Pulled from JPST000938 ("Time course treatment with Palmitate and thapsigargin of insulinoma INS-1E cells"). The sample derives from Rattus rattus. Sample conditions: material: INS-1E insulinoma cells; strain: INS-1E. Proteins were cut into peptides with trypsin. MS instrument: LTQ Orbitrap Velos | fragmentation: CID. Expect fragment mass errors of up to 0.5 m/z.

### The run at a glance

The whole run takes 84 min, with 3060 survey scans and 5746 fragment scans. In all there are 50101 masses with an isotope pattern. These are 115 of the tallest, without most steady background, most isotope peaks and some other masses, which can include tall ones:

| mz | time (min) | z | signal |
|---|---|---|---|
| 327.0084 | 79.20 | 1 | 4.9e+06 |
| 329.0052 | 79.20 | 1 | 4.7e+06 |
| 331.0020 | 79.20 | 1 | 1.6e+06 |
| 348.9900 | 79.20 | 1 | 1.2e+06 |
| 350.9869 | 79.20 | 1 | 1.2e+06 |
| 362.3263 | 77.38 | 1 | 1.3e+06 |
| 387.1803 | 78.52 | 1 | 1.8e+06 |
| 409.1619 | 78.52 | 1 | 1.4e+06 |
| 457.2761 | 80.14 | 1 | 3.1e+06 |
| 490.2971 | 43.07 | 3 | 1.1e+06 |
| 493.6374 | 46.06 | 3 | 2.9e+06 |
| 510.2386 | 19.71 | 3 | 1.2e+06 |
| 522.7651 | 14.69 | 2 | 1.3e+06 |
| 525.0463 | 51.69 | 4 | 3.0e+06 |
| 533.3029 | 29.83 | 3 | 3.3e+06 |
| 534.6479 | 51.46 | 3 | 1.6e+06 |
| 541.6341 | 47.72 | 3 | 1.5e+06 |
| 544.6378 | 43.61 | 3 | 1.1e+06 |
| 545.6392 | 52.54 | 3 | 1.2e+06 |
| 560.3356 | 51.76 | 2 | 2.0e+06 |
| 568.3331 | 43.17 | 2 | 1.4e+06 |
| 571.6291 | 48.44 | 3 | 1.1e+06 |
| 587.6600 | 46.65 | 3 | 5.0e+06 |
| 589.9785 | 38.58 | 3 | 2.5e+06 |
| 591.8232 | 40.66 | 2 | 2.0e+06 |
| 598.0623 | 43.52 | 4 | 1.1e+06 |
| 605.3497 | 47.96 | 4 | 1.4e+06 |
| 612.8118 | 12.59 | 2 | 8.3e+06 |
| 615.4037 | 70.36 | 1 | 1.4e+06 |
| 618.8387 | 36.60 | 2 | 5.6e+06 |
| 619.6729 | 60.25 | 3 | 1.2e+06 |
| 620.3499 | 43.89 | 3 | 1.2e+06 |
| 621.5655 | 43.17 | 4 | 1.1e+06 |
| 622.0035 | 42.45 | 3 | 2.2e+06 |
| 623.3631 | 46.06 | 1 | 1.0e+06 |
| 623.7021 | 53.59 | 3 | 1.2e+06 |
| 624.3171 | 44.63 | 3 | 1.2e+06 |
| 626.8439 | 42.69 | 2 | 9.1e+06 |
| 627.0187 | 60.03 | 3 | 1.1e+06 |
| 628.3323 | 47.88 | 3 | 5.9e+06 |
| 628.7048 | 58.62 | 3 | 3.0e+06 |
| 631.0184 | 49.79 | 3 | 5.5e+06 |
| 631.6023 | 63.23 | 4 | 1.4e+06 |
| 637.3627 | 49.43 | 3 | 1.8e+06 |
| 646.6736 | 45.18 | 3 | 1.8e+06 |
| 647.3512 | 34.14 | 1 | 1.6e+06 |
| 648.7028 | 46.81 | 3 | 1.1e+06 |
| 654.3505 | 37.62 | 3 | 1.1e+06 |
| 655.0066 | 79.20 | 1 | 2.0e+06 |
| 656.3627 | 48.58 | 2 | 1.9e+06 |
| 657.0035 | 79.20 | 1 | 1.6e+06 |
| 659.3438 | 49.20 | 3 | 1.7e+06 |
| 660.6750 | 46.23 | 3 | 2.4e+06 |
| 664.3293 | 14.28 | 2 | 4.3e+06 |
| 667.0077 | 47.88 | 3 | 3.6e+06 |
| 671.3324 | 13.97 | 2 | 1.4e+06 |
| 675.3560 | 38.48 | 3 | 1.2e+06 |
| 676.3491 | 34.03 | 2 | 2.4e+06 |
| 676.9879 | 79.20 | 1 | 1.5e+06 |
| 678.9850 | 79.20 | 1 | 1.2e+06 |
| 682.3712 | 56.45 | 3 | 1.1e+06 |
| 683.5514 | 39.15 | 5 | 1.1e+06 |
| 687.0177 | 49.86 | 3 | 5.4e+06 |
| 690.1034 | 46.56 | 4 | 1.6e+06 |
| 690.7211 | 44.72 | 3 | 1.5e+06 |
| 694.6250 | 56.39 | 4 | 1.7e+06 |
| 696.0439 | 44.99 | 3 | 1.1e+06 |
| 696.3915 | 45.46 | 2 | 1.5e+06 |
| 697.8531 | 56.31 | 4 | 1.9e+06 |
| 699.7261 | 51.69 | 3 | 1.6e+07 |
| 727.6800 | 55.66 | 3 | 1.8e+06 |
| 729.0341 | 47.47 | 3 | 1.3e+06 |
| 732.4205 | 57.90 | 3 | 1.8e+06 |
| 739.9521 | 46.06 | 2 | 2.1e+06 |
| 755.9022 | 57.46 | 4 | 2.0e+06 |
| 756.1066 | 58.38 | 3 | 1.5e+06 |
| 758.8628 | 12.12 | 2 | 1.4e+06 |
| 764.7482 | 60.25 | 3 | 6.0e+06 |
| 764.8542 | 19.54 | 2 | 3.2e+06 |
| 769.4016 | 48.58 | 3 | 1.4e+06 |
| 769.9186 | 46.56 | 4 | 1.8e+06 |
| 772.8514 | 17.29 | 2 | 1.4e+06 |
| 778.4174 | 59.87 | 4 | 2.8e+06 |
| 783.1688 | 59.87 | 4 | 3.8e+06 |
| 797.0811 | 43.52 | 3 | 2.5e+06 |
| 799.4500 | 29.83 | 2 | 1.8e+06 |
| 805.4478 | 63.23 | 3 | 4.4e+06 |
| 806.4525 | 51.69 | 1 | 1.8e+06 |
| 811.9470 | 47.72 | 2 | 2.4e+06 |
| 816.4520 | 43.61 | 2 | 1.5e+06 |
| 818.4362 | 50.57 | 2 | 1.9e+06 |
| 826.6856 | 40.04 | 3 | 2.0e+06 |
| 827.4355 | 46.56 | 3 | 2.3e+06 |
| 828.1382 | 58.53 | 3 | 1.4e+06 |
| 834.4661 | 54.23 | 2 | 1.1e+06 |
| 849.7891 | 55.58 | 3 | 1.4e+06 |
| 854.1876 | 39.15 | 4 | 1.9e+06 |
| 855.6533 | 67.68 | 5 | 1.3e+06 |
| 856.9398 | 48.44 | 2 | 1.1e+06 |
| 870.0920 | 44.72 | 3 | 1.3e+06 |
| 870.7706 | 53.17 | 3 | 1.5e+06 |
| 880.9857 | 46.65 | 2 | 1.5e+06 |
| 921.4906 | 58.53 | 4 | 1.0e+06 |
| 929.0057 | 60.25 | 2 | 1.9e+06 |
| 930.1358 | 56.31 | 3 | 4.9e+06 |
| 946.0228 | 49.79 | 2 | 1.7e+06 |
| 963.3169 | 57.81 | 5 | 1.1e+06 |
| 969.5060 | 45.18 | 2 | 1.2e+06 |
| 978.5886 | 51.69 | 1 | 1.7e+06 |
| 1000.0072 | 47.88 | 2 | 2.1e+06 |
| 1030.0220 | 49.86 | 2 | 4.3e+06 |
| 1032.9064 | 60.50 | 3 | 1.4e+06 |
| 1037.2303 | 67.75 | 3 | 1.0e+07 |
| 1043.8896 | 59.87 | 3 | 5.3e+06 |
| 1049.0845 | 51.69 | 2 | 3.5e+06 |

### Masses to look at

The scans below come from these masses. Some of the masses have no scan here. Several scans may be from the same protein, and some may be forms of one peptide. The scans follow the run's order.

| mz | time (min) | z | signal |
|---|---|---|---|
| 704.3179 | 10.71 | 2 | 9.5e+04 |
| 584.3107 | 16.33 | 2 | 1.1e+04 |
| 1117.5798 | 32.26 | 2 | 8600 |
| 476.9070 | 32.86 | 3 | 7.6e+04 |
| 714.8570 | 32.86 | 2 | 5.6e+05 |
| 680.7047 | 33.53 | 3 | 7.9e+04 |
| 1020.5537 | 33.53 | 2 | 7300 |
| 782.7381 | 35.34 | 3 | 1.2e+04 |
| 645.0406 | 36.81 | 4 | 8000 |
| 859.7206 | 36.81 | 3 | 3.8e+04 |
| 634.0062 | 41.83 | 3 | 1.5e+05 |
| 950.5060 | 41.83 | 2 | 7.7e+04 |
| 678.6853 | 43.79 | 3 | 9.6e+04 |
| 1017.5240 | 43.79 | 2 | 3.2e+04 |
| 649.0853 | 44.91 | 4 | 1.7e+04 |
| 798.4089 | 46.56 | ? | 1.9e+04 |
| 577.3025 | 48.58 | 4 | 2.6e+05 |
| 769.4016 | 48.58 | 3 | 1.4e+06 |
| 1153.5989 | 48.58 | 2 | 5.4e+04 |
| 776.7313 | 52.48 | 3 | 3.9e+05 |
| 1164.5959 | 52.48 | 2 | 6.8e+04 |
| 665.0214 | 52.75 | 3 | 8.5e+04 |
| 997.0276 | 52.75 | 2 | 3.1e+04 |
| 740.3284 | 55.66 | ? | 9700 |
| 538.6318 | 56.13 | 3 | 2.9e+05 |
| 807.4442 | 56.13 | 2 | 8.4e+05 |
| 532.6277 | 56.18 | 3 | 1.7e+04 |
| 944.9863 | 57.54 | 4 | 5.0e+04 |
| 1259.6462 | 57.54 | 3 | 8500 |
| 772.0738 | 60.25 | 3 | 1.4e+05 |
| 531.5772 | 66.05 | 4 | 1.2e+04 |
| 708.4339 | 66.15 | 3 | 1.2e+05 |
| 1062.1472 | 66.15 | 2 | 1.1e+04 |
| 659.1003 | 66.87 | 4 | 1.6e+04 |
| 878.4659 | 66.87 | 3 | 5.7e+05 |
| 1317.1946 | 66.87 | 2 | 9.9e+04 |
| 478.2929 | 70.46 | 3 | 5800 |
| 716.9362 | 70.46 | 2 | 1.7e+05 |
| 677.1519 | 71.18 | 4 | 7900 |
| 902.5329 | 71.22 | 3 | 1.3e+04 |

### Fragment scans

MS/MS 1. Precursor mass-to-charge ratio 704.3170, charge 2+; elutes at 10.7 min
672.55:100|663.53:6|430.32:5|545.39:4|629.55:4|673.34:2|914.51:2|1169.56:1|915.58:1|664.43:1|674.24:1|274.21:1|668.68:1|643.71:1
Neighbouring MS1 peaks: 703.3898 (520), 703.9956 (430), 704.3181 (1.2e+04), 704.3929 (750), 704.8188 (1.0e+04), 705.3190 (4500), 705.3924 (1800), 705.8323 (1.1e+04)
Candidate sequences:
  (+42.01)-M(+15.99)EASGSAGNDRVR (probable, 90%)
Explained peaks:
274.21  y2
430.32  y3
545.39  y4

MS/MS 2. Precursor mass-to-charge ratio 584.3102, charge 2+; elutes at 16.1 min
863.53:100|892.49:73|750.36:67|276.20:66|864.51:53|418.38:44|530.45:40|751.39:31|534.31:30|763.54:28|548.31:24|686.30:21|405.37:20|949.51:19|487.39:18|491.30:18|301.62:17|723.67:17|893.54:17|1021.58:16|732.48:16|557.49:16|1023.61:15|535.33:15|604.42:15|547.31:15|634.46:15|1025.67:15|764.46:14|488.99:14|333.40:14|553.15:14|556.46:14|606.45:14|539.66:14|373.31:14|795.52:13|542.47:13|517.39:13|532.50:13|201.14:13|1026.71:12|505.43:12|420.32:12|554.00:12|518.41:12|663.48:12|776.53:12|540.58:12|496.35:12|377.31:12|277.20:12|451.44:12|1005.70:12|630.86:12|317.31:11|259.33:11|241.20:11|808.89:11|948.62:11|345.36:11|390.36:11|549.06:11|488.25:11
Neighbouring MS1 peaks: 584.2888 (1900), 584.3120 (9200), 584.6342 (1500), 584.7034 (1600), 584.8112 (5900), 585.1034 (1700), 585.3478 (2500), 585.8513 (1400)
Candidate sequences:
  (+304.21)-LSEEETR (unlikely, 35%)
  (+304.21)-ISEEETR (unlikely, 35%)
These differ only by I and L, which have the same mass.
Explained peaks (top candidate):
276.20  y2
405.37  y3
534.31  y4
663.48  y5
750.36  y6
418.38  b1
505.43  b2
634.46  b3
763.54  b4
892.49  b5
487.39  b2-H2O
390.36  a1
606.45  a3
751.39  y6 M+1
764.46  b4 M+1
893.54  b5 M+1

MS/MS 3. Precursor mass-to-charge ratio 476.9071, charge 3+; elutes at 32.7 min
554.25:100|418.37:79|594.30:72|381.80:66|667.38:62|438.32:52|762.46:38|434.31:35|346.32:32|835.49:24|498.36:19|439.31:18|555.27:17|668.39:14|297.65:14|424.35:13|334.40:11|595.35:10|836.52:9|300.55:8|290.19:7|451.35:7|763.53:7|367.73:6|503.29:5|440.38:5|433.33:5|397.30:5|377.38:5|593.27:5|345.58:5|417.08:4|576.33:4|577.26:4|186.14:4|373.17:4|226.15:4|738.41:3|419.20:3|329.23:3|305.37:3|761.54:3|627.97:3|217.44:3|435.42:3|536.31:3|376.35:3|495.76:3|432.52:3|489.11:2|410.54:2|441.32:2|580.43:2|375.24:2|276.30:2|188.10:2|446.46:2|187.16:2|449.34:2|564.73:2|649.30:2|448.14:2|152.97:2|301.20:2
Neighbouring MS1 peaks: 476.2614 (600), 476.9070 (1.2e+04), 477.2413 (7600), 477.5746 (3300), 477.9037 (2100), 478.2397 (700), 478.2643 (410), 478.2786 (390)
Candidate sequences:
  (+304.21)-EC(+57.02)PAIDYTR (confident, 99%)
Explained peaks:
276.30  y2
439.31  y3
554.25  y4
667.38  y5
334.40  y5^2
738.41  y6
835.49  y7
418.37  y7^2
498.36  y8^2
434.31  b1
594.30  b2
297.65  b2^2
346.32  b3^2
762.46  b4
381.80  b4^2
438.32  b5^2
495.76  b6^2
627.97  b8^2
536.31  y4-H2O
576.33  b2-H2O
435.42  b1 M+1
440.38  y3 M+1
555.27  y4 M+1
595.35  b2 M+1
668.39  y5 M+1
763.53  b4 M+1
836.52  y7 M+1

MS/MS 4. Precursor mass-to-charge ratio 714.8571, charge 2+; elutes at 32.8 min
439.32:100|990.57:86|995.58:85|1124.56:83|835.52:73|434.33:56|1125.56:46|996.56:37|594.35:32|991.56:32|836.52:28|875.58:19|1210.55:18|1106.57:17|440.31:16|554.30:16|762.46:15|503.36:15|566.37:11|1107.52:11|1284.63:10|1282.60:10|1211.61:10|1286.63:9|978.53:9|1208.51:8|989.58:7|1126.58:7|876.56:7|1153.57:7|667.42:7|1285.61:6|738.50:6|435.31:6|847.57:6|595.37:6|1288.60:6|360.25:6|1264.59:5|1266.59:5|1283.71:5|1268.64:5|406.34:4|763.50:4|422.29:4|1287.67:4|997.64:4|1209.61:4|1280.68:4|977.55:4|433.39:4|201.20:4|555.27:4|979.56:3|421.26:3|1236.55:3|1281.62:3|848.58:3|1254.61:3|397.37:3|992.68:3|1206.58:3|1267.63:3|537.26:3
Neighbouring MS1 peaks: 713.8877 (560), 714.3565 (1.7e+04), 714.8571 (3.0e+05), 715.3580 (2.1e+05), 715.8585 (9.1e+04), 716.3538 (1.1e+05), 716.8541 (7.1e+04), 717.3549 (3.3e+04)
Same neutral mass as scan 3, in a different charge state and at about the same time. The peaks in common include that scan's b1, b2, b4, y3, y4, y5, y6 and y7.
Candidate sequences:
  (+304.21)-EC(+57.02)PAIDYTR (confident, 99%)
Explained peaks:
439.32  y3
554.30  y4
667.42  y5
738.50  y6
835.52  y7
995.58  y8
434.33  b1
594.35  b2
762.46  b4
875.58  b5
990.57  b6
1153.57  b7
1254.61  b8
421.26  y3-H2O
422.29  y3-NH3
537.26  y4-NH3
977.55  y8-H2O
978.53  y8-NH3
406.34  a1
566.37  a2
847.57  a5
435.31  b1 M+1
440.31  y3 M+1
555.27  y4 M+1
595.37  b2 M+1
763.50  b4 M+1
836.52  y7 M+1
876.56  b5 M+1
979.56  y8-NH3 M+1
991.56  b6 M+1
996.56  y8 M+1

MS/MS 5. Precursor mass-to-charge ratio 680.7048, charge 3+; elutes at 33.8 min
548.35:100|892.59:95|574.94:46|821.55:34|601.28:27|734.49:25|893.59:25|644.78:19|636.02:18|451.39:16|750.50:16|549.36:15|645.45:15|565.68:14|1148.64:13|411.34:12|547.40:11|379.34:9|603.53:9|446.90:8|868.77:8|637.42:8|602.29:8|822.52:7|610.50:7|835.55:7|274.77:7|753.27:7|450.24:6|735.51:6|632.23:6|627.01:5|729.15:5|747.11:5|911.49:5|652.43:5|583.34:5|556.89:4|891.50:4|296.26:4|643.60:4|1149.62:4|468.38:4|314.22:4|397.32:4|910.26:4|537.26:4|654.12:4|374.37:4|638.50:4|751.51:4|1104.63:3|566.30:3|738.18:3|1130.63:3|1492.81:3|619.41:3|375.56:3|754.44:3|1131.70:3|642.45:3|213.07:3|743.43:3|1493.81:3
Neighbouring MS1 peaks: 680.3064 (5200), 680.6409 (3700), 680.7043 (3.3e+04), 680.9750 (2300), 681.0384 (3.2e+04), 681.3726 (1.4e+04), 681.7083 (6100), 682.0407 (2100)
Candidate sequences:
  (+304.21)-SSSALAAPDTTADPK(+304.21) (confident, 99%)
Explained peaks:
451.39  y1
548.35  y2
274.77  y2^2
734.49  y4
835.55  y5
1148.64  y8
574.94  y8^2
610.50  y9^2
566.30  b3
637.42  b4
750.50  b5
821.55  b6
411.34  b6^2
892.59  b7
446.90  b7^2
1104.63  b9
603.53  b10^2
654.12  b11^2
1492.81  b13
747.11  b13^2
1130.63  y8-H2O
601.28  y9-H2O^2
619.41  b4-H2O
644.78  b11-H2O^2
549.36  y2 M+1
638.50  b4 M+1
735.51  y4 M+1
751.51  b5 M+1
822.52  b6 M+1
893.59  b7 M+1
1131.70  y8-H2O M+1
1149.62  y8 M+1
1493.81  b13 M+1

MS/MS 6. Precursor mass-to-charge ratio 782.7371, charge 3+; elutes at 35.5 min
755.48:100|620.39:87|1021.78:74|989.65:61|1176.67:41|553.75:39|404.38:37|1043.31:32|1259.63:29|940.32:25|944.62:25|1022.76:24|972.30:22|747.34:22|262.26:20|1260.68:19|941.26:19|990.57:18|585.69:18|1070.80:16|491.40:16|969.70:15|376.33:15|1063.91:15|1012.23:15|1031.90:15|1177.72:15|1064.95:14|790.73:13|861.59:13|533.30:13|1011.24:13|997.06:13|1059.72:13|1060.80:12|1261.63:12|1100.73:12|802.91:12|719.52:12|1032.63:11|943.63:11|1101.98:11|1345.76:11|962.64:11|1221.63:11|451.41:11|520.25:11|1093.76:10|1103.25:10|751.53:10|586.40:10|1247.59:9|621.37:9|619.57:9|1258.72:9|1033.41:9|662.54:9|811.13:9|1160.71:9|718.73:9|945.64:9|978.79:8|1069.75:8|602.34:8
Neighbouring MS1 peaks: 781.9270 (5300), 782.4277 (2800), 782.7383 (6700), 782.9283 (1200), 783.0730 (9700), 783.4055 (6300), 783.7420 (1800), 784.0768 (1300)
Candidate sequences:
  (+304.21)-VEEQATVDAM(+15.99)K(+304.21)EESR (confident, 99%)
Explained peaks:
262.26  y2
520.25  y4
972.30  y14^2
404.38  b1
533.30  b2
662.54  b3
861.59  b5
962.64  b6
1176.67  b8
1247.59  b9
978.79  b12^2
1043.31  b13^2
944.62  b6-H2O
969.70  b12-H2O^2
376.33  a1
945.64  b6-H2O M+1
1177.72  b8 M+1

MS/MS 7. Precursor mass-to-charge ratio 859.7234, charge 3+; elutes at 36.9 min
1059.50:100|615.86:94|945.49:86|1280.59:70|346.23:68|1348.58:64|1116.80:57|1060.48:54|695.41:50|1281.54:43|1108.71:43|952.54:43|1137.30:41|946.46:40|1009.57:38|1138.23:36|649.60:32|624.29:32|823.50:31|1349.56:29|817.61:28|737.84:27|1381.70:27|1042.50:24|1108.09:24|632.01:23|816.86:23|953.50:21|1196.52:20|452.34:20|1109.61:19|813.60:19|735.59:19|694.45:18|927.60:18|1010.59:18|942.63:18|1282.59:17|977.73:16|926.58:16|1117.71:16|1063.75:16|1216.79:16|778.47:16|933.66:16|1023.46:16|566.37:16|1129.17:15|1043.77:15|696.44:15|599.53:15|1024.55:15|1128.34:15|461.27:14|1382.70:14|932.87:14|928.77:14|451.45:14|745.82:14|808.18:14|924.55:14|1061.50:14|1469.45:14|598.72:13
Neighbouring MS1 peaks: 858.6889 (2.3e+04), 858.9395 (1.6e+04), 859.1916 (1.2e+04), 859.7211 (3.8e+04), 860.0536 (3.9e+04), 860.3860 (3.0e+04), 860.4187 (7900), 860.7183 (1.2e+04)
Candidate sequences:
  (+304.21)-FNQEEGVGDTHNSYAYDGNR (confident, 99%)
Explained peaks:
346.23  y3
461.27  y4
624.29  y5
695.41  y6
945.49  y8
1059.50  y9
1196.52  y10
598.72  y10^2
649.60  y11^2
735.59  y13^2
813.60  y15^2
942.63  y17^2
1063.75  y19^2
452.34  b1
566.37  b2
694.45  b3
823.50  b4
952.54  b5
1009.57  b6
1108.71  b7
1280.59  b9
1381.70  b10
816.86  b12^2
977.73  b15^2
1116.80  b17^2
1042.50  y9-NH3
808.18  b12-H2O^2
924.55  a5
696.44  y6 M+1
946.46  y8 M+1
953.50  b5 M+1
1010.59  b6 M+1
1060.48  y9 M+1
1109.61  b7 M+1
1281.54  b9 M+1
1382.70  b10 M+1

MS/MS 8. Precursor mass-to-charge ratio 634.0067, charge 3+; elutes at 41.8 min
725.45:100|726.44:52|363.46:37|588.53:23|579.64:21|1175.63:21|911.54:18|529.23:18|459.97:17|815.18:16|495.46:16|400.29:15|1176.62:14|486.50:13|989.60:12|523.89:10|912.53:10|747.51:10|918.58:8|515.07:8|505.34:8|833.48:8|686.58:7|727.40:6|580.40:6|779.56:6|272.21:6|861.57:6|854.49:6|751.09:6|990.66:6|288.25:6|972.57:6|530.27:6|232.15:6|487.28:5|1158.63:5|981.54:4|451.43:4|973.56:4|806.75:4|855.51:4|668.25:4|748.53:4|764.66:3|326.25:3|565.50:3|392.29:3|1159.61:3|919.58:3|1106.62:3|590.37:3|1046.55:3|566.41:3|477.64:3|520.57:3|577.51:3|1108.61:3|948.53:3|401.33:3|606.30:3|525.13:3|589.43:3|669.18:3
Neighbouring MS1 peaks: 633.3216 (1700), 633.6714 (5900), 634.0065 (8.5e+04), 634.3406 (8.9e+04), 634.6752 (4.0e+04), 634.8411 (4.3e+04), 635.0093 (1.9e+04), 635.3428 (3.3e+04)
Candidate sequences:
  (+304.21)-SLELNGAGEPVEGAPR (confident, 99%)
Explained peaks:
272.21  y2
400.29  y4
529.23  y5
725.45  y7
363.46  y7^2
854.49  y8
911.54  y9
577.51  y12^2
392.29  b1
505.34  b2
747.51  b4
861.57  b5
918.58  b6
459.97  b6^2
989.60  b7
495.46  b7^2
1046.55  b8
523.89  b8^2
1175.63  b9
588.53  b9^2
686.58  b11^2
751.09  b12^2
779.56  b13^2
815.18  b14^2
326.25  y3-NH3
972.57  b7-NH3
515.07  b8-H2O^2
1158.63  b9-NH3
579.64  b9-H2O^2
401.33  y4 M+1
530.27  y5 M+1
726.44  y7 M+1
748.53  b4 M+1
855.51  y8 M+1
912.53  y9 M+1
919.58  b6 M+1
973.56  b7-NH3 M+1
990.66  b7 M+1
1159.61  b9-NH3 M+1
1176.62  b9 M+1

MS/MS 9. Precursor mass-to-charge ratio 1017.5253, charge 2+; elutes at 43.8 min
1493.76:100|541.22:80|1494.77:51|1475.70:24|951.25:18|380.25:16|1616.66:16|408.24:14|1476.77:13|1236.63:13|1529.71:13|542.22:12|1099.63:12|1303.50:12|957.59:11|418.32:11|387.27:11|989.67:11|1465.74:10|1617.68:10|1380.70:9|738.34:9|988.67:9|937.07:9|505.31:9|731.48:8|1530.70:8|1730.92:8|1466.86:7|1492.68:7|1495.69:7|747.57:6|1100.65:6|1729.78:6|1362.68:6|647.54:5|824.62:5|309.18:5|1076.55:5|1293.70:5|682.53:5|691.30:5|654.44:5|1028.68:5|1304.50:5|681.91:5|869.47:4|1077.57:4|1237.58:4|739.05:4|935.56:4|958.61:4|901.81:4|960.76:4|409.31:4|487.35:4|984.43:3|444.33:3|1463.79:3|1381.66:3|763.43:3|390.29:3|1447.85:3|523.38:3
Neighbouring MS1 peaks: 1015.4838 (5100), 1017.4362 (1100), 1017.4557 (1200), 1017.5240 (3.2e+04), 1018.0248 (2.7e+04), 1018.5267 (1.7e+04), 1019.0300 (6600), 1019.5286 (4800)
Candidate sequences:
  (+304.21)-LSPEPEAAHGSIPGPGVD (confident, 99%)
Explained peaks:
387.27  y4
444.33  y5
541.22  y6
654.44  y7
935.56  y10
1303.50  y14
1529.71  y16
1616.66  y17
418.32  b1
505.31  b2
731.48  b4
957.59  b6
1028.68  b7
1099.63  b8
1236.63  b9
1293.70  b10
1380.70  b11
1493.76  b12
951.25  b17^2
523.38  y6-H2O
487.35  b2-H2O
1362.68  b11-H2O
1475.70  b12-H2O
738.34  b12-H2O^2
390.29  a1
1465.74  a12
542.22  y6 M+1
958.61  b6 M+1
1100.65  b8 M+1
1237.58  b9 M+1
1304.50  y14 M+1
1381.66  b11 M+1
1476.77  b12-H2O M+1
1494.77  b12 M+1
1530.70  y16 M+1
1617.68  y17 M+1

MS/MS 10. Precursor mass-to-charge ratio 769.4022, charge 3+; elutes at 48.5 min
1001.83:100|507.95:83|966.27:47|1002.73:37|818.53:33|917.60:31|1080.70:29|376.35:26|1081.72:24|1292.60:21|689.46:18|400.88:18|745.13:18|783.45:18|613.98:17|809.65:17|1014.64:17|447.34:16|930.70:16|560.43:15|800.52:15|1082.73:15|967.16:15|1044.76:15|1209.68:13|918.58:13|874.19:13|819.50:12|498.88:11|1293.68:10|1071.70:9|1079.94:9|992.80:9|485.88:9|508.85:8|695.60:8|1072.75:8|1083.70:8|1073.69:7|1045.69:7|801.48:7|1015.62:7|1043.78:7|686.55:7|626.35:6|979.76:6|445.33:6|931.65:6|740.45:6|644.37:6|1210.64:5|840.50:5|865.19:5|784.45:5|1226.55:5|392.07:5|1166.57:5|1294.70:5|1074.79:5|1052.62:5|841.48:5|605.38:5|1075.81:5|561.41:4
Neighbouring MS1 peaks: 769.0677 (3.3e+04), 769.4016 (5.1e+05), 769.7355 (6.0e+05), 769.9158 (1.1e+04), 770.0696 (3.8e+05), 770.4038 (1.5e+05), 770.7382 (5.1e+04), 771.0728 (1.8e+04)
Candidate sequences:
  (+304.21)-AALEEVYPDLTPEENRR (confident, 99%)
Explained peaks:
445.33  y3
400.88  y6^2
1014.64  y8
507.95  y8^2
1226.55  y10
613.98  y10^2
695.60  y11^2
809.65  y13^2
874.19  y14^2
930.70  y15^2
966.27  y16^2
376.35  b1
447.34  b2
560.43  b3
689.46  b4
818.53  b5
917.60  b6
1080.70  b7
1292.60  b9
783.45  y6-NH3
498.88  y8-H2O^2
1209.68  y10-NH3
1052.62  a7
745.13  y12^2 or b11-H2O^2
800.52  y6 or b5-H2O
561.41  b3 M+1
784.45  y6-NH3 M+1
819.50  b5 M+1
918.58  b6 M+1
1015.62  y8 M+1
1081.72  b7 M+1
1210.64  y10-NH3 M+1
1293.68  b9 M+1

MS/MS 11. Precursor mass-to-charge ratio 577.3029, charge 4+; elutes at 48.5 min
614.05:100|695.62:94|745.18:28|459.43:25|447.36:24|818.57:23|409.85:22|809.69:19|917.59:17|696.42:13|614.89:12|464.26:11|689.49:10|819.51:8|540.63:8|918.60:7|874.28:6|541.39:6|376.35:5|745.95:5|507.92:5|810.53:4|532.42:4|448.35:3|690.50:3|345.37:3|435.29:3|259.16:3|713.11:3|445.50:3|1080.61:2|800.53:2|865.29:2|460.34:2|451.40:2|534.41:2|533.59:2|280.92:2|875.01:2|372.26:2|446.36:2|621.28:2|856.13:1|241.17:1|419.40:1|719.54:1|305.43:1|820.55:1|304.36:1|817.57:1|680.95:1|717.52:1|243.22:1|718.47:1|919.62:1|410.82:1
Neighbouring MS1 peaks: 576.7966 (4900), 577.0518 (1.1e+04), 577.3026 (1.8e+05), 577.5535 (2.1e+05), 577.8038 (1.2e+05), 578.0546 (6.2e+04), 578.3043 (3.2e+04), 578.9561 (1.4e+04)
The same neutral mass as scan 10, in a different charge state and at about the same time. Recurring here: that scan's b5, b6, b7, y8^2, y10^2, y11^2, y13^2 and y14^2.
Candidate sequences:
  (+304.21)-AALEEVYPDLTPEENRR (confident, 99%)
Explained peaks:
451.40  y7^2
507.92  y8^2
614.05  y10^2
695.62  y11^2
464.26  y11^3
809.69  y13^2
874.28  y14^2
376.35  b1
447.36  b2
689.49  b4
818.57  b5
917.59  b6
459.43  b6^2
1080.61  b7
532.42  a3
409.85  y10^3 or b5^2
745.18  y12^2 or b11-H2O^2
448.35  b2 M+1
690.50  b4 M+1
819.51  b5 M+1
918.60  b6 M+1

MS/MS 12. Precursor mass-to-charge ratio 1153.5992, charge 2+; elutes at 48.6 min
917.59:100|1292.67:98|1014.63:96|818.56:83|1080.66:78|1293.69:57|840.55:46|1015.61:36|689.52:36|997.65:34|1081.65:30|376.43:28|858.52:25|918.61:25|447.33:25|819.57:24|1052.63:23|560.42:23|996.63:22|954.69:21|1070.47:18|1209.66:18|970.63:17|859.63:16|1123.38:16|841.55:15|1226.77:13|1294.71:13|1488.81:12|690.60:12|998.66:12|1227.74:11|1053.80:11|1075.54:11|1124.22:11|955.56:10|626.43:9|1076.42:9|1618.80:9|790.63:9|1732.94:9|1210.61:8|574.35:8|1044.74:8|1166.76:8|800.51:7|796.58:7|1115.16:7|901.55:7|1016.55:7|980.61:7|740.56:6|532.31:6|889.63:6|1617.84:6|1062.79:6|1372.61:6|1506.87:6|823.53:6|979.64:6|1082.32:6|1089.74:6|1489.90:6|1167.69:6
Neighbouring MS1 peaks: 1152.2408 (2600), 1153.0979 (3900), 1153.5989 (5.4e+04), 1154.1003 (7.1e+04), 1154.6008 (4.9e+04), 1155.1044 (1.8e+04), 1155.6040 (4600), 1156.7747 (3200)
Same neutral mass as scan 10, at another charge and at about the same time. The peaks in common include that scan's b3, b4, b5, b6, b7, b9, y8 and y10.
Candidate sequences:
  (+304.21)-AALEEVYPDLTPEENRR (confident, 99%)
Explained peaks:
574.35  y4
901.55  y7
1014.63  y8
1226.77  y10
1488.81  y12
1617.84  y13
376.43  b1
447.33  b2
560.42  b3
689.52  b4
818.56  b5
917.59  b6
1080.66  b7
1292.67  b9
1506.87  b11
1732.94  b13
996.63  y8-H2O
1209.66  y10-NH3
1372.61  y11-NH3
1062.79  b7-H2O
532.31  a3
889.63  a6
1052.63  a7
690.60  b4 M+1
819.57  b5 M+1
918.61  b6 M+1
1015.61  y8 M+1
1081.65  b7 M+1
1210.61  y10-NH3 M+1
1227.74  y10 M+1
1293.69  b9 M+1
1489.90  y12 M+1

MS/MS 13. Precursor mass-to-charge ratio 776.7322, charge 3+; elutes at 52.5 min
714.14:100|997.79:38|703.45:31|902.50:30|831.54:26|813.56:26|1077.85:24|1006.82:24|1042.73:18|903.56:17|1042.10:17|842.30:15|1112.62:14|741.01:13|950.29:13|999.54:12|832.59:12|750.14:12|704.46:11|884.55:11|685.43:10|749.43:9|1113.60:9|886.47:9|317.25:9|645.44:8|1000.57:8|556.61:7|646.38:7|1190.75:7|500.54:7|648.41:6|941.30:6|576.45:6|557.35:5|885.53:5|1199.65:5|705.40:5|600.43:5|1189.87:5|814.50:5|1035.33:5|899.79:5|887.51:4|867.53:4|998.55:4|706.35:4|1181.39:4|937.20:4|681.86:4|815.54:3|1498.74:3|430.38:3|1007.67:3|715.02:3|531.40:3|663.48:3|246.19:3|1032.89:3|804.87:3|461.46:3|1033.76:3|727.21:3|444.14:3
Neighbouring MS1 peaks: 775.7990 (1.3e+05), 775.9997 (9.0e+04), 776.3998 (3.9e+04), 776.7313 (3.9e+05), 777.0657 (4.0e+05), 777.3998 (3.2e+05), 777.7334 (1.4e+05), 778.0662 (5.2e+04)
Candidate sequences:
  (+304.21)-EM(+15.99)SM(+15.99)ALLSNLAQGDTLAAR (confident, 99%)
Explained peaks:
246.19  y2
317.25  y3
430.38  y4
531.40  y5
703.45  y7
831.54  y8
902.50  y9
886.47  b5
999.54  b6
1112.62  b7
1199.65  b8
714.14  b10^2
749.43  b11^2
842.30  b13^2
950.29  b15^2
1006.82  b16^2
1042.10  b17^2
1077.85  b18^2
685.43  y7-H2O
884.55  y9-H2O
648.41  b9-H2O^2
997.79  b16-H2O^2
813.56  b12^2 or y8-H2O
704.46  y7 M+1
832.59  y8 M+1
887.51  b5 M+1
903.56  y9 M+1
1000.57  b6 M+1
1113.60  b7 M+1

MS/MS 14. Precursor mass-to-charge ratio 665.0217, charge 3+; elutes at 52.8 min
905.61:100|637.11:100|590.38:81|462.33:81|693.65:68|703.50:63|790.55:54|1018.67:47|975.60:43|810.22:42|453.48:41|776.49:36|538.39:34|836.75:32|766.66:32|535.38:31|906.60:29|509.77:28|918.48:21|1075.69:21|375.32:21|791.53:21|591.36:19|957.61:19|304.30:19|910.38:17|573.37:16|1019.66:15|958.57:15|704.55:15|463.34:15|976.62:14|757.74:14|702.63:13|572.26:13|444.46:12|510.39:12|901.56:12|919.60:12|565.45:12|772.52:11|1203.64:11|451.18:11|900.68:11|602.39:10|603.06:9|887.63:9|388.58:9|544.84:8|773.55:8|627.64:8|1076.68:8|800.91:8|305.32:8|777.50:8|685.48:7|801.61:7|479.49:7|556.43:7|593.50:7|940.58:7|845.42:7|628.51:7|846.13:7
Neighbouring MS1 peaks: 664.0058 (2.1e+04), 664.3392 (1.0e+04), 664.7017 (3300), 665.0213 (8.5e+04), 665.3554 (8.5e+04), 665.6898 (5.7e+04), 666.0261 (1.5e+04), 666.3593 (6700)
Candidate sequences:
  (+304.21)-TELQELGQSLQSAER (confident, 99%)
Explained peaks:
304.30  y2
375.32  y3
462.33  y4
590.38  y5
703.50  y6
790.55  y7
918.48  y8
975.60  y9
544.84  y10^2
535.38  b2
776.49  b4
905.61  b5
453.48  b5^2
1018.67  b6
1075.69  b7
538.39  b7^2
1203.64  b8
602.39  b8^2
702.63  b10^2
766.66  b11^2
810.22  b12^2
845.42  b13^2
910.38  b14^2
573.37  y5-NH3
685.48  y6-H2O
772.52  y7-H2O
957.61  y9-H2O
479.49  y9-H2O^2
887.63  b5-H2O
593.50  b8-H2O^2
637.11  b9-H2O^2
693.65  b10-H2O^2
757.74  b11-H2O^2
800.91  b12-H2O^2
836.75  b13-H2O^2
463.34  y4 M+1
591.36  y5 M+1
704.55  y6 M+1
777.50  b4 M+1
791.53  y7 M+1
906.60  b5 M+1
919.60  y8 M+1
976.62  y9 M+1
1019.66  b6 M+1
1076.68  b7 M+1

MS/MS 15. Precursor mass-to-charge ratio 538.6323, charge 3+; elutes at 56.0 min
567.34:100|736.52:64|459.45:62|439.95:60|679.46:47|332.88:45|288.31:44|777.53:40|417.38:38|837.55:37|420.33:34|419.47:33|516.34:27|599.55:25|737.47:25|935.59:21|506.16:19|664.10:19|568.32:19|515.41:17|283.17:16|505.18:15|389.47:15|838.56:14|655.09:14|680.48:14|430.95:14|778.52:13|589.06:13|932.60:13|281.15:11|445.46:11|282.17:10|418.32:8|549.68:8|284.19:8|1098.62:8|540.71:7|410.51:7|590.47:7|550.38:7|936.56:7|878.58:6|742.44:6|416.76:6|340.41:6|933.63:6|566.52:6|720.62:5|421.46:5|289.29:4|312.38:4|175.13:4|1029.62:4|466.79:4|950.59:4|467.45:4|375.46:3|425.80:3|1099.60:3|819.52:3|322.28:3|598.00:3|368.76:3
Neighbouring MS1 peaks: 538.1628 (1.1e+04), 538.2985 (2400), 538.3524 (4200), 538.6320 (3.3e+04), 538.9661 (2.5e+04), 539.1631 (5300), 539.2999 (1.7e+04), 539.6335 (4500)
Candidate sequences:
  (+304.21)-DFPLTGYVELR (confident, 99%)
Explained peaks:
175.13  y1
288.31  y2
417.38  y3
516.34  y4
679.46  y5
340.41  y5^2
736.52  y6
368.76  y6^2
837.55  y7
419.47  y7^2
950.59  y8
598.00  y10^2
420.33  b1
567.34  b2
332.88  b3^2
777.53  b4
389.47  b4^2
878.58  b5
439.95  b5^2
935.59  b6
1098.62  b7
549.68  b7^2
599.55  b8^2
664.10  b9^2
720.62  b10^2
819.52  y7-H2O
932.60  y8-H2O
1029.62  y9-H2O
515.41  y9-H2O^2
589.06  y10-H2O^2
430.95  b5-H2O^2
459.45  b6-H2O^2
590.47  b8-H2O^2
655.09  b9-H2O^2
418.32  y3 M+1
421.46  b1 M+1
568.32  b2 M+1
680.48  y5 M+1
737.47  y6 M+1
778.52  b4 M+1
838.56  y7 M+1
936.56  b6 M+1
1099.60  b7 M+1

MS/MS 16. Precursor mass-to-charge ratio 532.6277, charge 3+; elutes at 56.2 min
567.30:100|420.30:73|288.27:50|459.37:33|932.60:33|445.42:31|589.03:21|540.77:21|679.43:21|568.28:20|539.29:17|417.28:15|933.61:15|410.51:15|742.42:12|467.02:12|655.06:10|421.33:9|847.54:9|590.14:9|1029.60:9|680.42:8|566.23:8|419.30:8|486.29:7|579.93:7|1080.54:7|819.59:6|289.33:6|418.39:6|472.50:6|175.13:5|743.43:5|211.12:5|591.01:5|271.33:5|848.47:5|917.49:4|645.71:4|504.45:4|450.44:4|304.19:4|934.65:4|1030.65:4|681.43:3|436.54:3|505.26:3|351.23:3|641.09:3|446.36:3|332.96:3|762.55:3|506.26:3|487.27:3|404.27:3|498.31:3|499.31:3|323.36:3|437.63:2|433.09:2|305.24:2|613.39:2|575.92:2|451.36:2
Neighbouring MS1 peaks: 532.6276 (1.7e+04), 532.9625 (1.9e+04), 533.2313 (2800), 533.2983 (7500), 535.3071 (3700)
Compared with scan 15, this peptide measures about 18.01 Da lighter. Recurring here: scan 15's b1, b2, y1, y2, y3 and y5. Moved by the same mass, divided by the ion's charge: scan 15's b6 to 917.49, b7 to 1080.54, b7^2 to 540.77, b9^2 to 655.06, y7 to 819.59.
Candidate sequences:
  (+304.21)-DFPLT(-18.01)GYVELR (probable, 85%)
Explained peaks:
175.13  y1
288.27  y2
417.28  y3
679.43  y5
819.59  y7
410.51  y7^2
932.60  y8
467.02  y8^2
1029.60  y9
589.03  y10^2
420.30  b1
567.30  b2
917.49  b6
459.37  b6^2
1080.54  b7
540.77  b7^2
655.06  b9^2
498.31  y4-H2O
539.29  a2
418.39  y3 M+1
421.33  b1 M+1
568.28  b2 M+1
680.42  y5 M+1
933.61  y8 M+1
1030.65  y9 M+1

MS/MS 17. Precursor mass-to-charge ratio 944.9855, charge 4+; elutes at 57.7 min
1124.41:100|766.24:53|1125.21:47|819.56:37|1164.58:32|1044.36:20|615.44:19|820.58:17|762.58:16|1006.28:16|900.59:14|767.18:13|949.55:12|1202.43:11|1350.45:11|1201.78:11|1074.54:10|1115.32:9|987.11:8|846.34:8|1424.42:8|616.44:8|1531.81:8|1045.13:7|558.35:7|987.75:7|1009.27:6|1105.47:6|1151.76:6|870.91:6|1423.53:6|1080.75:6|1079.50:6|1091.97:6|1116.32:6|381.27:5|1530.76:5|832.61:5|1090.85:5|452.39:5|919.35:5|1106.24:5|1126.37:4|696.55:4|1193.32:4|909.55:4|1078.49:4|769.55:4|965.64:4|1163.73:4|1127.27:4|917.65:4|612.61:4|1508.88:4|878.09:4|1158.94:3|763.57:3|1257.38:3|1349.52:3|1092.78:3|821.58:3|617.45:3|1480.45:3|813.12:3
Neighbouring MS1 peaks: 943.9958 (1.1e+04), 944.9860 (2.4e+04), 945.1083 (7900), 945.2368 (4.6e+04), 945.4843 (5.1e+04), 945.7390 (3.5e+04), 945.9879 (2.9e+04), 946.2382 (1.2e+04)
Candidate sequences:
  (+304.21)-K(+304.21)IIM(+15.99)IGDGATDM(+15.99)EAC(+57.02)PPADAFIGFGGNVIR (probable, 90%)
Explained peaks:
558.35  y5
615.44  y6
762.58  y7
819.56  y8
1530.76  y15
766.24  y15^2
846.34  y16^2
612.61  b5^2
813.12  b10^2
1044.36  b14^2
1124.41  b15^2
1423.53  b21^2
832.61  b2-H2O
1115.32  b15-H2O^2
616.44  y6 M+1
763.57  y7 M+1
820.58  y8 M+1

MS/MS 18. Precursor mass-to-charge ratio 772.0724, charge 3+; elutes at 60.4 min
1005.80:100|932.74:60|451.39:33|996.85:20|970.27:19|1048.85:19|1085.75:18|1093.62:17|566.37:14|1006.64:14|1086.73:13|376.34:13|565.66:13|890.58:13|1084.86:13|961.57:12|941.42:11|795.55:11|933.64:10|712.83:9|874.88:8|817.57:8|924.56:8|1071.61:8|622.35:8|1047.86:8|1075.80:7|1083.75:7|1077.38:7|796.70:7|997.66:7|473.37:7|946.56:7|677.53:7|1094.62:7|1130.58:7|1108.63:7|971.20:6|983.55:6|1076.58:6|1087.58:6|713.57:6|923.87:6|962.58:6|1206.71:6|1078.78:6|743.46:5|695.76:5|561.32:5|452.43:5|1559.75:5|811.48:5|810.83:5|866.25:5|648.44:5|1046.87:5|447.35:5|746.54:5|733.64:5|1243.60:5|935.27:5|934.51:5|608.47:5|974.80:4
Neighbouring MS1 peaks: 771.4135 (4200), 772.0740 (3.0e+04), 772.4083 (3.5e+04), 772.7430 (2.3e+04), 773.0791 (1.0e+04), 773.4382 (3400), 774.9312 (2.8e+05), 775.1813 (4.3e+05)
Candidate sequences:
  (+304.21)-AANSLEAFIFETQDK(+304.21) with a sodium ion in place of a proton (+21.982 Da); the site is not settled (probable, 90%)
Explained peaks:
451.39  y1
566.37  y2
795.55  y4
946.56  y5
1093.62  y6
1206.71  y7
712.83  y9^2
970.27  y14^2
376.34  b1
447.35  b2
561.32  b3
648.44  b4
890.58  b6
961.57  b7
1108.63  b8
874.88  b13^2
932.74  b14^2
743.46  b5-H2O
452.43  y1 M+1
796.70  y4 M+1
962.58  b7 M+1
1094.62  y6 M+1

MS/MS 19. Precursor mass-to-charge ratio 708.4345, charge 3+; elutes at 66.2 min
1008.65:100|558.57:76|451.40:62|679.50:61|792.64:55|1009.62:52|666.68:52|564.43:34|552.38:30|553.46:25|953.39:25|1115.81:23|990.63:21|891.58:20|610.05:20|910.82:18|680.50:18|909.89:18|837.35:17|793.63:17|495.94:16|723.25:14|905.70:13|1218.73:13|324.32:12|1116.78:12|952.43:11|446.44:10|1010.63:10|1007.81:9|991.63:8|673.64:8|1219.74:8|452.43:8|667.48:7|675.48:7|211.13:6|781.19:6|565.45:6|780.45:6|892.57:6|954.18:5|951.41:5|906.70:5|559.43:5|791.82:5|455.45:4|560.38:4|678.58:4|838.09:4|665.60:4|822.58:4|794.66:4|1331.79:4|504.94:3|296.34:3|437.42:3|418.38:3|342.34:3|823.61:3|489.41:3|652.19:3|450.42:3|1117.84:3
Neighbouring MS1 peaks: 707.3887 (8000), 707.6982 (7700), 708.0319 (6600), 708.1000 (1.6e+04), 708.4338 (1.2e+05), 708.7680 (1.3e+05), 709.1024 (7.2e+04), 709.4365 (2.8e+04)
Candidate sequences:
  (+304.21)-LAADFSVPLIIDIK(+304.21) (confident, 99%)
Explained peaks:
451.40  y1
564.43  y2
679.50  y3
792.64  y4
905.70  y5
1115.81  y7
558.57  y7^2
418.38  b1
489.41  b2
675.48  b4
822.58  b5
1008.65  b7
504.94  b7^2
1218.73  b9
610.05  b9^2
1331.79  b10
666.68  b10^2
723.25  b11^2
780.45  b12^2
837.35  b13^2
891.58  b6-H2O
990.63  b7-H2O
495.94  b7-H2O^2
452.43  y1 M+1
565.45  y2 M+1
680.50  y3 M+1
793.63  y4 M+1
892.57  b6-H2O M+1
906.70  y5 M+1
991.63  b7-H2O M+1
1009.62  b7 M+1
1116.78  y7 M+1
1219.74  b9 M+1

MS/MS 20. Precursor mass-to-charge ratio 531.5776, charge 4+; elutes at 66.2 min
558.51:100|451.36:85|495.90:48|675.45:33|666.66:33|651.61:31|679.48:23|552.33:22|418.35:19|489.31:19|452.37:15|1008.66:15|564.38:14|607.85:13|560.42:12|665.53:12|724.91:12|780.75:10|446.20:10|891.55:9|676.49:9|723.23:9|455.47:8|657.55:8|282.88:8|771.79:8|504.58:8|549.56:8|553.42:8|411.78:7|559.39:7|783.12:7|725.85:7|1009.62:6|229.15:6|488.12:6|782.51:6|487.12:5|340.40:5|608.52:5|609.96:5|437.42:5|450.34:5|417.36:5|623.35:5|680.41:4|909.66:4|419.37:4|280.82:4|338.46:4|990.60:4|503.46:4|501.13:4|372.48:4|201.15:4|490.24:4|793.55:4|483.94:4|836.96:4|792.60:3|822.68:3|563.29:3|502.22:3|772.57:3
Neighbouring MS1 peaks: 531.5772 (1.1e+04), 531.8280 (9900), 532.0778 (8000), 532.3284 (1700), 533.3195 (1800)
The same neutral mass as scan 19, in a different charge state and at about the same time. Shared peaks include scan 19's b10^2, b11^2, b12^2, y1, y2, y3, y4 and y7^2.
Candidate sequences:
  (+304.21)-LAADFSVPLIIDIK(+304.21) (confident, 99%)
Explained peaks:
451.36  y1
564.38  y2
282.88  y2^2
679.48  y3
792.60  y4
558.51  y7^2
607.85  y8^2
651.61  y9^2
724.91  y10^2
782.51  y11^2
418.35  b1
489.31  b2
560.42  b3
675.45  b4
909.66  b6
455.47  b6^2
1008.66  b7
609.96  b9^2
666.66  b10^2
723.23  b11^2
780.75  b12^2
891.55  b6-H2O
990.60  b7-H2O
495.90  b7-H2O^2
657.55  b10-H2O^2 or b4-H2O
419.37  b1 M+1
452.37  y1 M+1
490.24  b2 M+1
676.49  b4 M+1
680.41  y3 M+1
1009.62  b7 M+1

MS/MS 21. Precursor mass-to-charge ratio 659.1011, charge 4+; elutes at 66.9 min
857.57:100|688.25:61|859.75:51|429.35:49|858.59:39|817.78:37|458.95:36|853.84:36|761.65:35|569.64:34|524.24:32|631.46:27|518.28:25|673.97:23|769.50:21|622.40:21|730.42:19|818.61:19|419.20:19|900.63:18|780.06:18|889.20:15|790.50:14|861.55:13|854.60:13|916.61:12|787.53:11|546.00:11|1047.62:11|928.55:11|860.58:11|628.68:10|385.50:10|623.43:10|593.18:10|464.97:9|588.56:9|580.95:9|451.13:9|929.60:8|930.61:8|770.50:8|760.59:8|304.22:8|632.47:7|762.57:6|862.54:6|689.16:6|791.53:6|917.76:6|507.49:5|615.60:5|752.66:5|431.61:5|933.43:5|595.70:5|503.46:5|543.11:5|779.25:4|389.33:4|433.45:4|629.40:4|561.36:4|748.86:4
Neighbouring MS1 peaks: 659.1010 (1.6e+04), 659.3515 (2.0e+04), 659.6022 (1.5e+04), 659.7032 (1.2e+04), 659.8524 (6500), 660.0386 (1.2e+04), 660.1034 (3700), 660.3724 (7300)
Candidate sequences:
  (+304.21)-TSEFM(+15.99)PYVVFIAAPELETLR (probable, 90%)
Explained peaks:
389.33  y3
518.28  y4
631.46  y5
760.59  y6
857.57  y7
429.35  y7^2
928.55  y8
464.97  y8^2
859.75  y15^2
622.40  b3
769.50  b4
916.61  b5
458.95  b5^2
761.65  b10^2
817.78  b11^2
853.84  b12^2
889.20  b13^2
623.43  b3 M+1
632.47  y5 M+1
770.50  b4 M+1
858.59  y7 M+1
917.76  b5 M+1

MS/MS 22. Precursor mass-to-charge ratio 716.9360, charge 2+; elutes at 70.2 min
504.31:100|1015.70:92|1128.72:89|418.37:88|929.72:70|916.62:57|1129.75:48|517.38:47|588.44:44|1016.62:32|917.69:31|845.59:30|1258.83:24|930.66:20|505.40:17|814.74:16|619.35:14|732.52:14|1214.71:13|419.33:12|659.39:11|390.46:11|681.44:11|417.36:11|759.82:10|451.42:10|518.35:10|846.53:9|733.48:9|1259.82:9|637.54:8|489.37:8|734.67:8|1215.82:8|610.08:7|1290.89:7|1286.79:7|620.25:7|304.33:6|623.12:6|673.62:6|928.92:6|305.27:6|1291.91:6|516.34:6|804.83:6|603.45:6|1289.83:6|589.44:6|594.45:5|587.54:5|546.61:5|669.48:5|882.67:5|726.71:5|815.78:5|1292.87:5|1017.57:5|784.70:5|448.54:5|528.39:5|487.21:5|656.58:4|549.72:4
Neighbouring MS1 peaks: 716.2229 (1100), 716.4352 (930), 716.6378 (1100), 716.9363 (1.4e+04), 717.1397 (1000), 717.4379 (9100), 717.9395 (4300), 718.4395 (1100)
Candidate sequences:
  (+304.21)-LVALLDTLDR (confident, 99%)
Explained peaks:
504.31  y4
619.35  y5
732.52  y6
845.59  y7
916.62  y8
1015.70  y9
418.37  b1
517.38  b2
588.44  b3
814.74  b5
929.72  b6
1258.83  b9
390.46  a1
489.37  a2
673.62  a4
419.33  b1 M+1
505.40  y4 M+1
518.35  b2 M+1
589.44  b3 M+1
620.25  y5 M+1
815.78  b5 M+1
846.53  y7 M+1
917.69  y8 M+1
930.66  b6 M+1
1016.62  y9 M+1
1259.82  b9 M+1

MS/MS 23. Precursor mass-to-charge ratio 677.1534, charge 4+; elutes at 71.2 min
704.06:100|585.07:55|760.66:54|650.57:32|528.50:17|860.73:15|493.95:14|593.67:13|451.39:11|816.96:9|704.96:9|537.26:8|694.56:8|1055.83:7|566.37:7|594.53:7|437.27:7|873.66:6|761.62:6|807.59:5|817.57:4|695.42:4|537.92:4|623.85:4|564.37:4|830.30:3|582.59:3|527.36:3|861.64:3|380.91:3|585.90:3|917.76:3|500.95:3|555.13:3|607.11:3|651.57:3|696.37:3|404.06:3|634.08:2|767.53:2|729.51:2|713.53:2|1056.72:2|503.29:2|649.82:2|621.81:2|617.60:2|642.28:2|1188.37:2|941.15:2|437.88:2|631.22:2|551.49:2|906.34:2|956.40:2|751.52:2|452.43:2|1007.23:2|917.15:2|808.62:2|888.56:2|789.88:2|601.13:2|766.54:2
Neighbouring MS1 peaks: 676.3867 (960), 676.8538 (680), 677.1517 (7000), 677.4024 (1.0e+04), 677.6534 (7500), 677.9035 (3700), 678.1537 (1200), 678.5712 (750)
Candidate sequences:
  (+304.21)-LSALALLSLLPSDNSVIQDK(+304.21) (confident, 99%)
Explained peaks:
451.39  y1
566.37  y2
694.56  y3
807.59  y4
704.06  y10^2
816.96  y12^2
860.73  y13^2
873.66  b6
493.95  b7^2
650.57  b10^2
1055.83  b8-H2O
941.15  b16-H2O^2
760.66  y11^2 or b5
452.43  y1 M+1
695.42  y3 M+1
808.62  y4 M+1
1056.72  b8-H2O M+1

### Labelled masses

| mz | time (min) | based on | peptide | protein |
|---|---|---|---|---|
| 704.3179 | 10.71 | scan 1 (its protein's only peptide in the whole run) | (+42.01)-M(+15.99)EASGSAGNDRVR | Vamp8 (rests on one peptide) |
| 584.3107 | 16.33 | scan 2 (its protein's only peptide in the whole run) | (+304.21)-LSEEETR (only a guess) | Lrrc9, if the peptide is right (rests on one peptide) |
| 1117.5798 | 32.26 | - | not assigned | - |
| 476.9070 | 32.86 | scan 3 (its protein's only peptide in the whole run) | (+304.21)-EC(+57.02)PAIDYTR | Mob4 (rests on one peptide) |
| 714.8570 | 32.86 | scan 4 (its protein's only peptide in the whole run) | (+304.21)-EC(+57.02)PAIDYTR | Mob4 (rests on one peptide) |
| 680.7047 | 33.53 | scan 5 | (+304.21)-SSSALAAPDTTADPK(+304.21) | Arid1b |
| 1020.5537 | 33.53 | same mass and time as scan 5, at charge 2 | (+304.21)-SSSALAAPDTTADPK(+304.21) | Arid1b |
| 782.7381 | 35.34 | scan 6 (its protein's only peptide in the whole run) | (+304.21)-VEEQATVDAM(+15.99)K(+304.21)EESR | Trim35 (rests on one peptide) |
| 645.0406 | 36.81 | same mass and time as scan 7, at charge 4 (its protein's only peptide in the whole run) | (+304.21)-FNQEEGVGDTHNSYAYDGNR | Rnf123 (rests on one peptide) |
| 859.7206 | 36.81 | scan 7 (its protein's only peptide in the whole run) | (+304.21)-FNQEEGVGDTHNSYAYDGNR | Rnf123 (rests on one peptide) |
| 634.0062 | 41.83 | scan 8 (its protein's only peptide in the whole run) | (+304.21)-SLELNGAGEPVEGAPR | Strn4 (rests on one peptide) |
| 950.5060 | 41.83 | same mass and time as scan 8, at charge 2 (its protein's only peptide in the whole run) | (+304.21)-SLELNGAGEPVEGAPR | Strn4 (rests on one peptide) |
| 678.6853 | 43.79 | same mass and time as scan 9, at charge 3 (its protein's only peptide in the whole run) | (+304.21)-LSPEPEAAHGSIPGPGVD | Trmt1 (rests on one peptide) |
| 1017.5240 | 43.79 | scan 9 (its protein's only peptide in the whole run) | (+304.21)-LSPEPEAAHGSIPGPGVD | Trmt1 (rests on one peptide) |
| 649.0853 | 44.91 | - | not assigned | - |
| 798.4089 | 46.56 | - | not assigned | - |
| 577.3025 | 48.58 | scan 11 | (+304.21)-AALEEVYPDLTPEENRR | Xrn2 |
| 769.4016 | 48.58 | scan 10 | (+304.21)-AALEEVYPDLTPEENRR | Xrn2 |
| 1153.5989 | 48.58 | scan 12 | (+304.21)-AALEEVYPDLTPEENRR | Xrn2 |
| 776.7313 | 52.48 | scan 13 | (+304.21)-EM(+15.99)SM(+15.99)ALLSNLAQGDTLAAR | Arid1b |
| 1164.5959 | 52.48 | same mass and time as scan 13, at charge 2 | (+304.21)-EM(+15.99)SM(+15.99)ALLSNLAQGDTLAAR | Arid1b |
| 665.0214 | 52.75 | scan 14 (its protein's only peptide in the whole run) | (+304.21)-TELQELGQSLQSAER | Kif20a (rests on one peptide) |
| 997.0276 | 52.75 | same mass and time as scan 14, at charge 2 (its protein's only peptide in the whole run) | (+304.21)-TELQELGQSLQSAER | Kif20a (rests on one peptide) |
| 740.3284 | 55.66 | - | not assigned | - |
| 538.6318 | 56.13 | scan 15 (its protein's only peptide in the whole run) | (+304.21)-DFPLTGYVELR | Ndufs3 (rests on one peptide) |
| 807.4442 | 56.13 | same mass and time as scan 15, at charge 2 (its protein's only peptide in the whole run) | (+304.21)-DFPLTGYVELR | Ndufs3 (rests on one peptide) |
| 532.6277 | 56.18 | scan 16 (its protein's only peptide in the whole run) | (+304.21)-DFPLT(-18.01)GYVELR | Ndufs3 (rests on one peptide) |
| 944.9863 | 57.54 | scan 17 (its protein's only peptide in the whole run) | (+304.21)-K(+304.21)IIM(+15.99)IGDGATDM(+15.99)EAC(+57.02)PPADAFIGFGGNVIR | Psph (rests on one peptide) |
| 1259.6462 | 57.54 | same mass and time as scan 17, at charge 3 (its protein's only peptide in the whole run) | (+304.21)-K(+304.21)IIM(+15.99)IGDGATDM(+15.99)EAC(+57.02)PPADAFIGFGGNVIR | Psph (rests on one peptide) |
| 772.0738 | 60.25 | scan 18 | (+304.21)-AANSLEAFIFETQDK(+304.21) with a sodium ion in place of a proton (+21.982 Da) (unlocalised) | Hyou1 |
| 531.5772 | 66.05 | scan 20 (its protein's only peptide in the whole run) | (+304.21)-LAADFSVPLIIDIK(+304.21) | Cad (rests on one peptide) |
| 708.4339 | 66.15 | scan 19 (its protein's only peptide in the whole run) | (+304.21)-LAADFSVPLIIDIK(+304.21) | Cad (rests on one peptide) |
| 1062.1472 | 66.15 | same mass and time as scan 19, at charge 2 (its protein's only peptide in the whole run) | (+304.21)-LAADFSVPLIIDIK(+304.21) | Cad (rests on one peptide) |
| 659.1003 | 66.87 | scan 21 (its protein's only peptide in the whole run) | (+304.21)-TSEFM(+15.99)PYVVFIAAPELETLR | Pals2 (rests on one peptide) |
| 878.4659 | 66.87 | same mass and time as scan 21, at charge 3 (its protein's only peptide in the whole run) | (+304.21)-TSEFM(+15.99)PYVVFIAAPELETLR | Pals2 (rests on one peptide) |
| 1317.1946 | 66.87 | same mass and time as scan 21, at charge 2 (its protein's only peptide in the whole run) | (+304.21)-TSEFM(+15.99)PYVVFIAAPELETLR | Pals2 (rests on one peptide) |
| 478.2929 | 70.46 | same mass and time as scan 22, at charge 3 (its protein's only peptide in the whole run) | (+304.21)-LVALLDTLDR | Ptpa (rests on one peptide) |
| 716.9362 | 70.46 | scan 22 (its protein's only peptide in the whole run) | (+304.21)-LVALLDTLDR | Ptpa (rests on one peptide) |
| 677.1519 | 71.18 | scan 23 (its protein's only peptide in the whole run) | (+304.21)-LSALALLSLLPSDNSVIQDK(+304.21) | Ipo11 (rests on one peptide) |
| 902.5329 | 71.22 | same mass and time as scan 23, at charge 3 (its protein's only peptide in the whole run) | (+304.21)-LSALALLSLLPSDNSVIQDK(+304.21) | Ipo11 (rests on one peptide) |

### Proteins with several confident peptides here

- Scans 5 and 13: 2 peptides of AT-rich interaction domain 1B (Arid1b, A0ABK0M6J6, Rattus norvegicus). These scans cover residues 1887-1901 and 2255-2273 of its 2375 residues.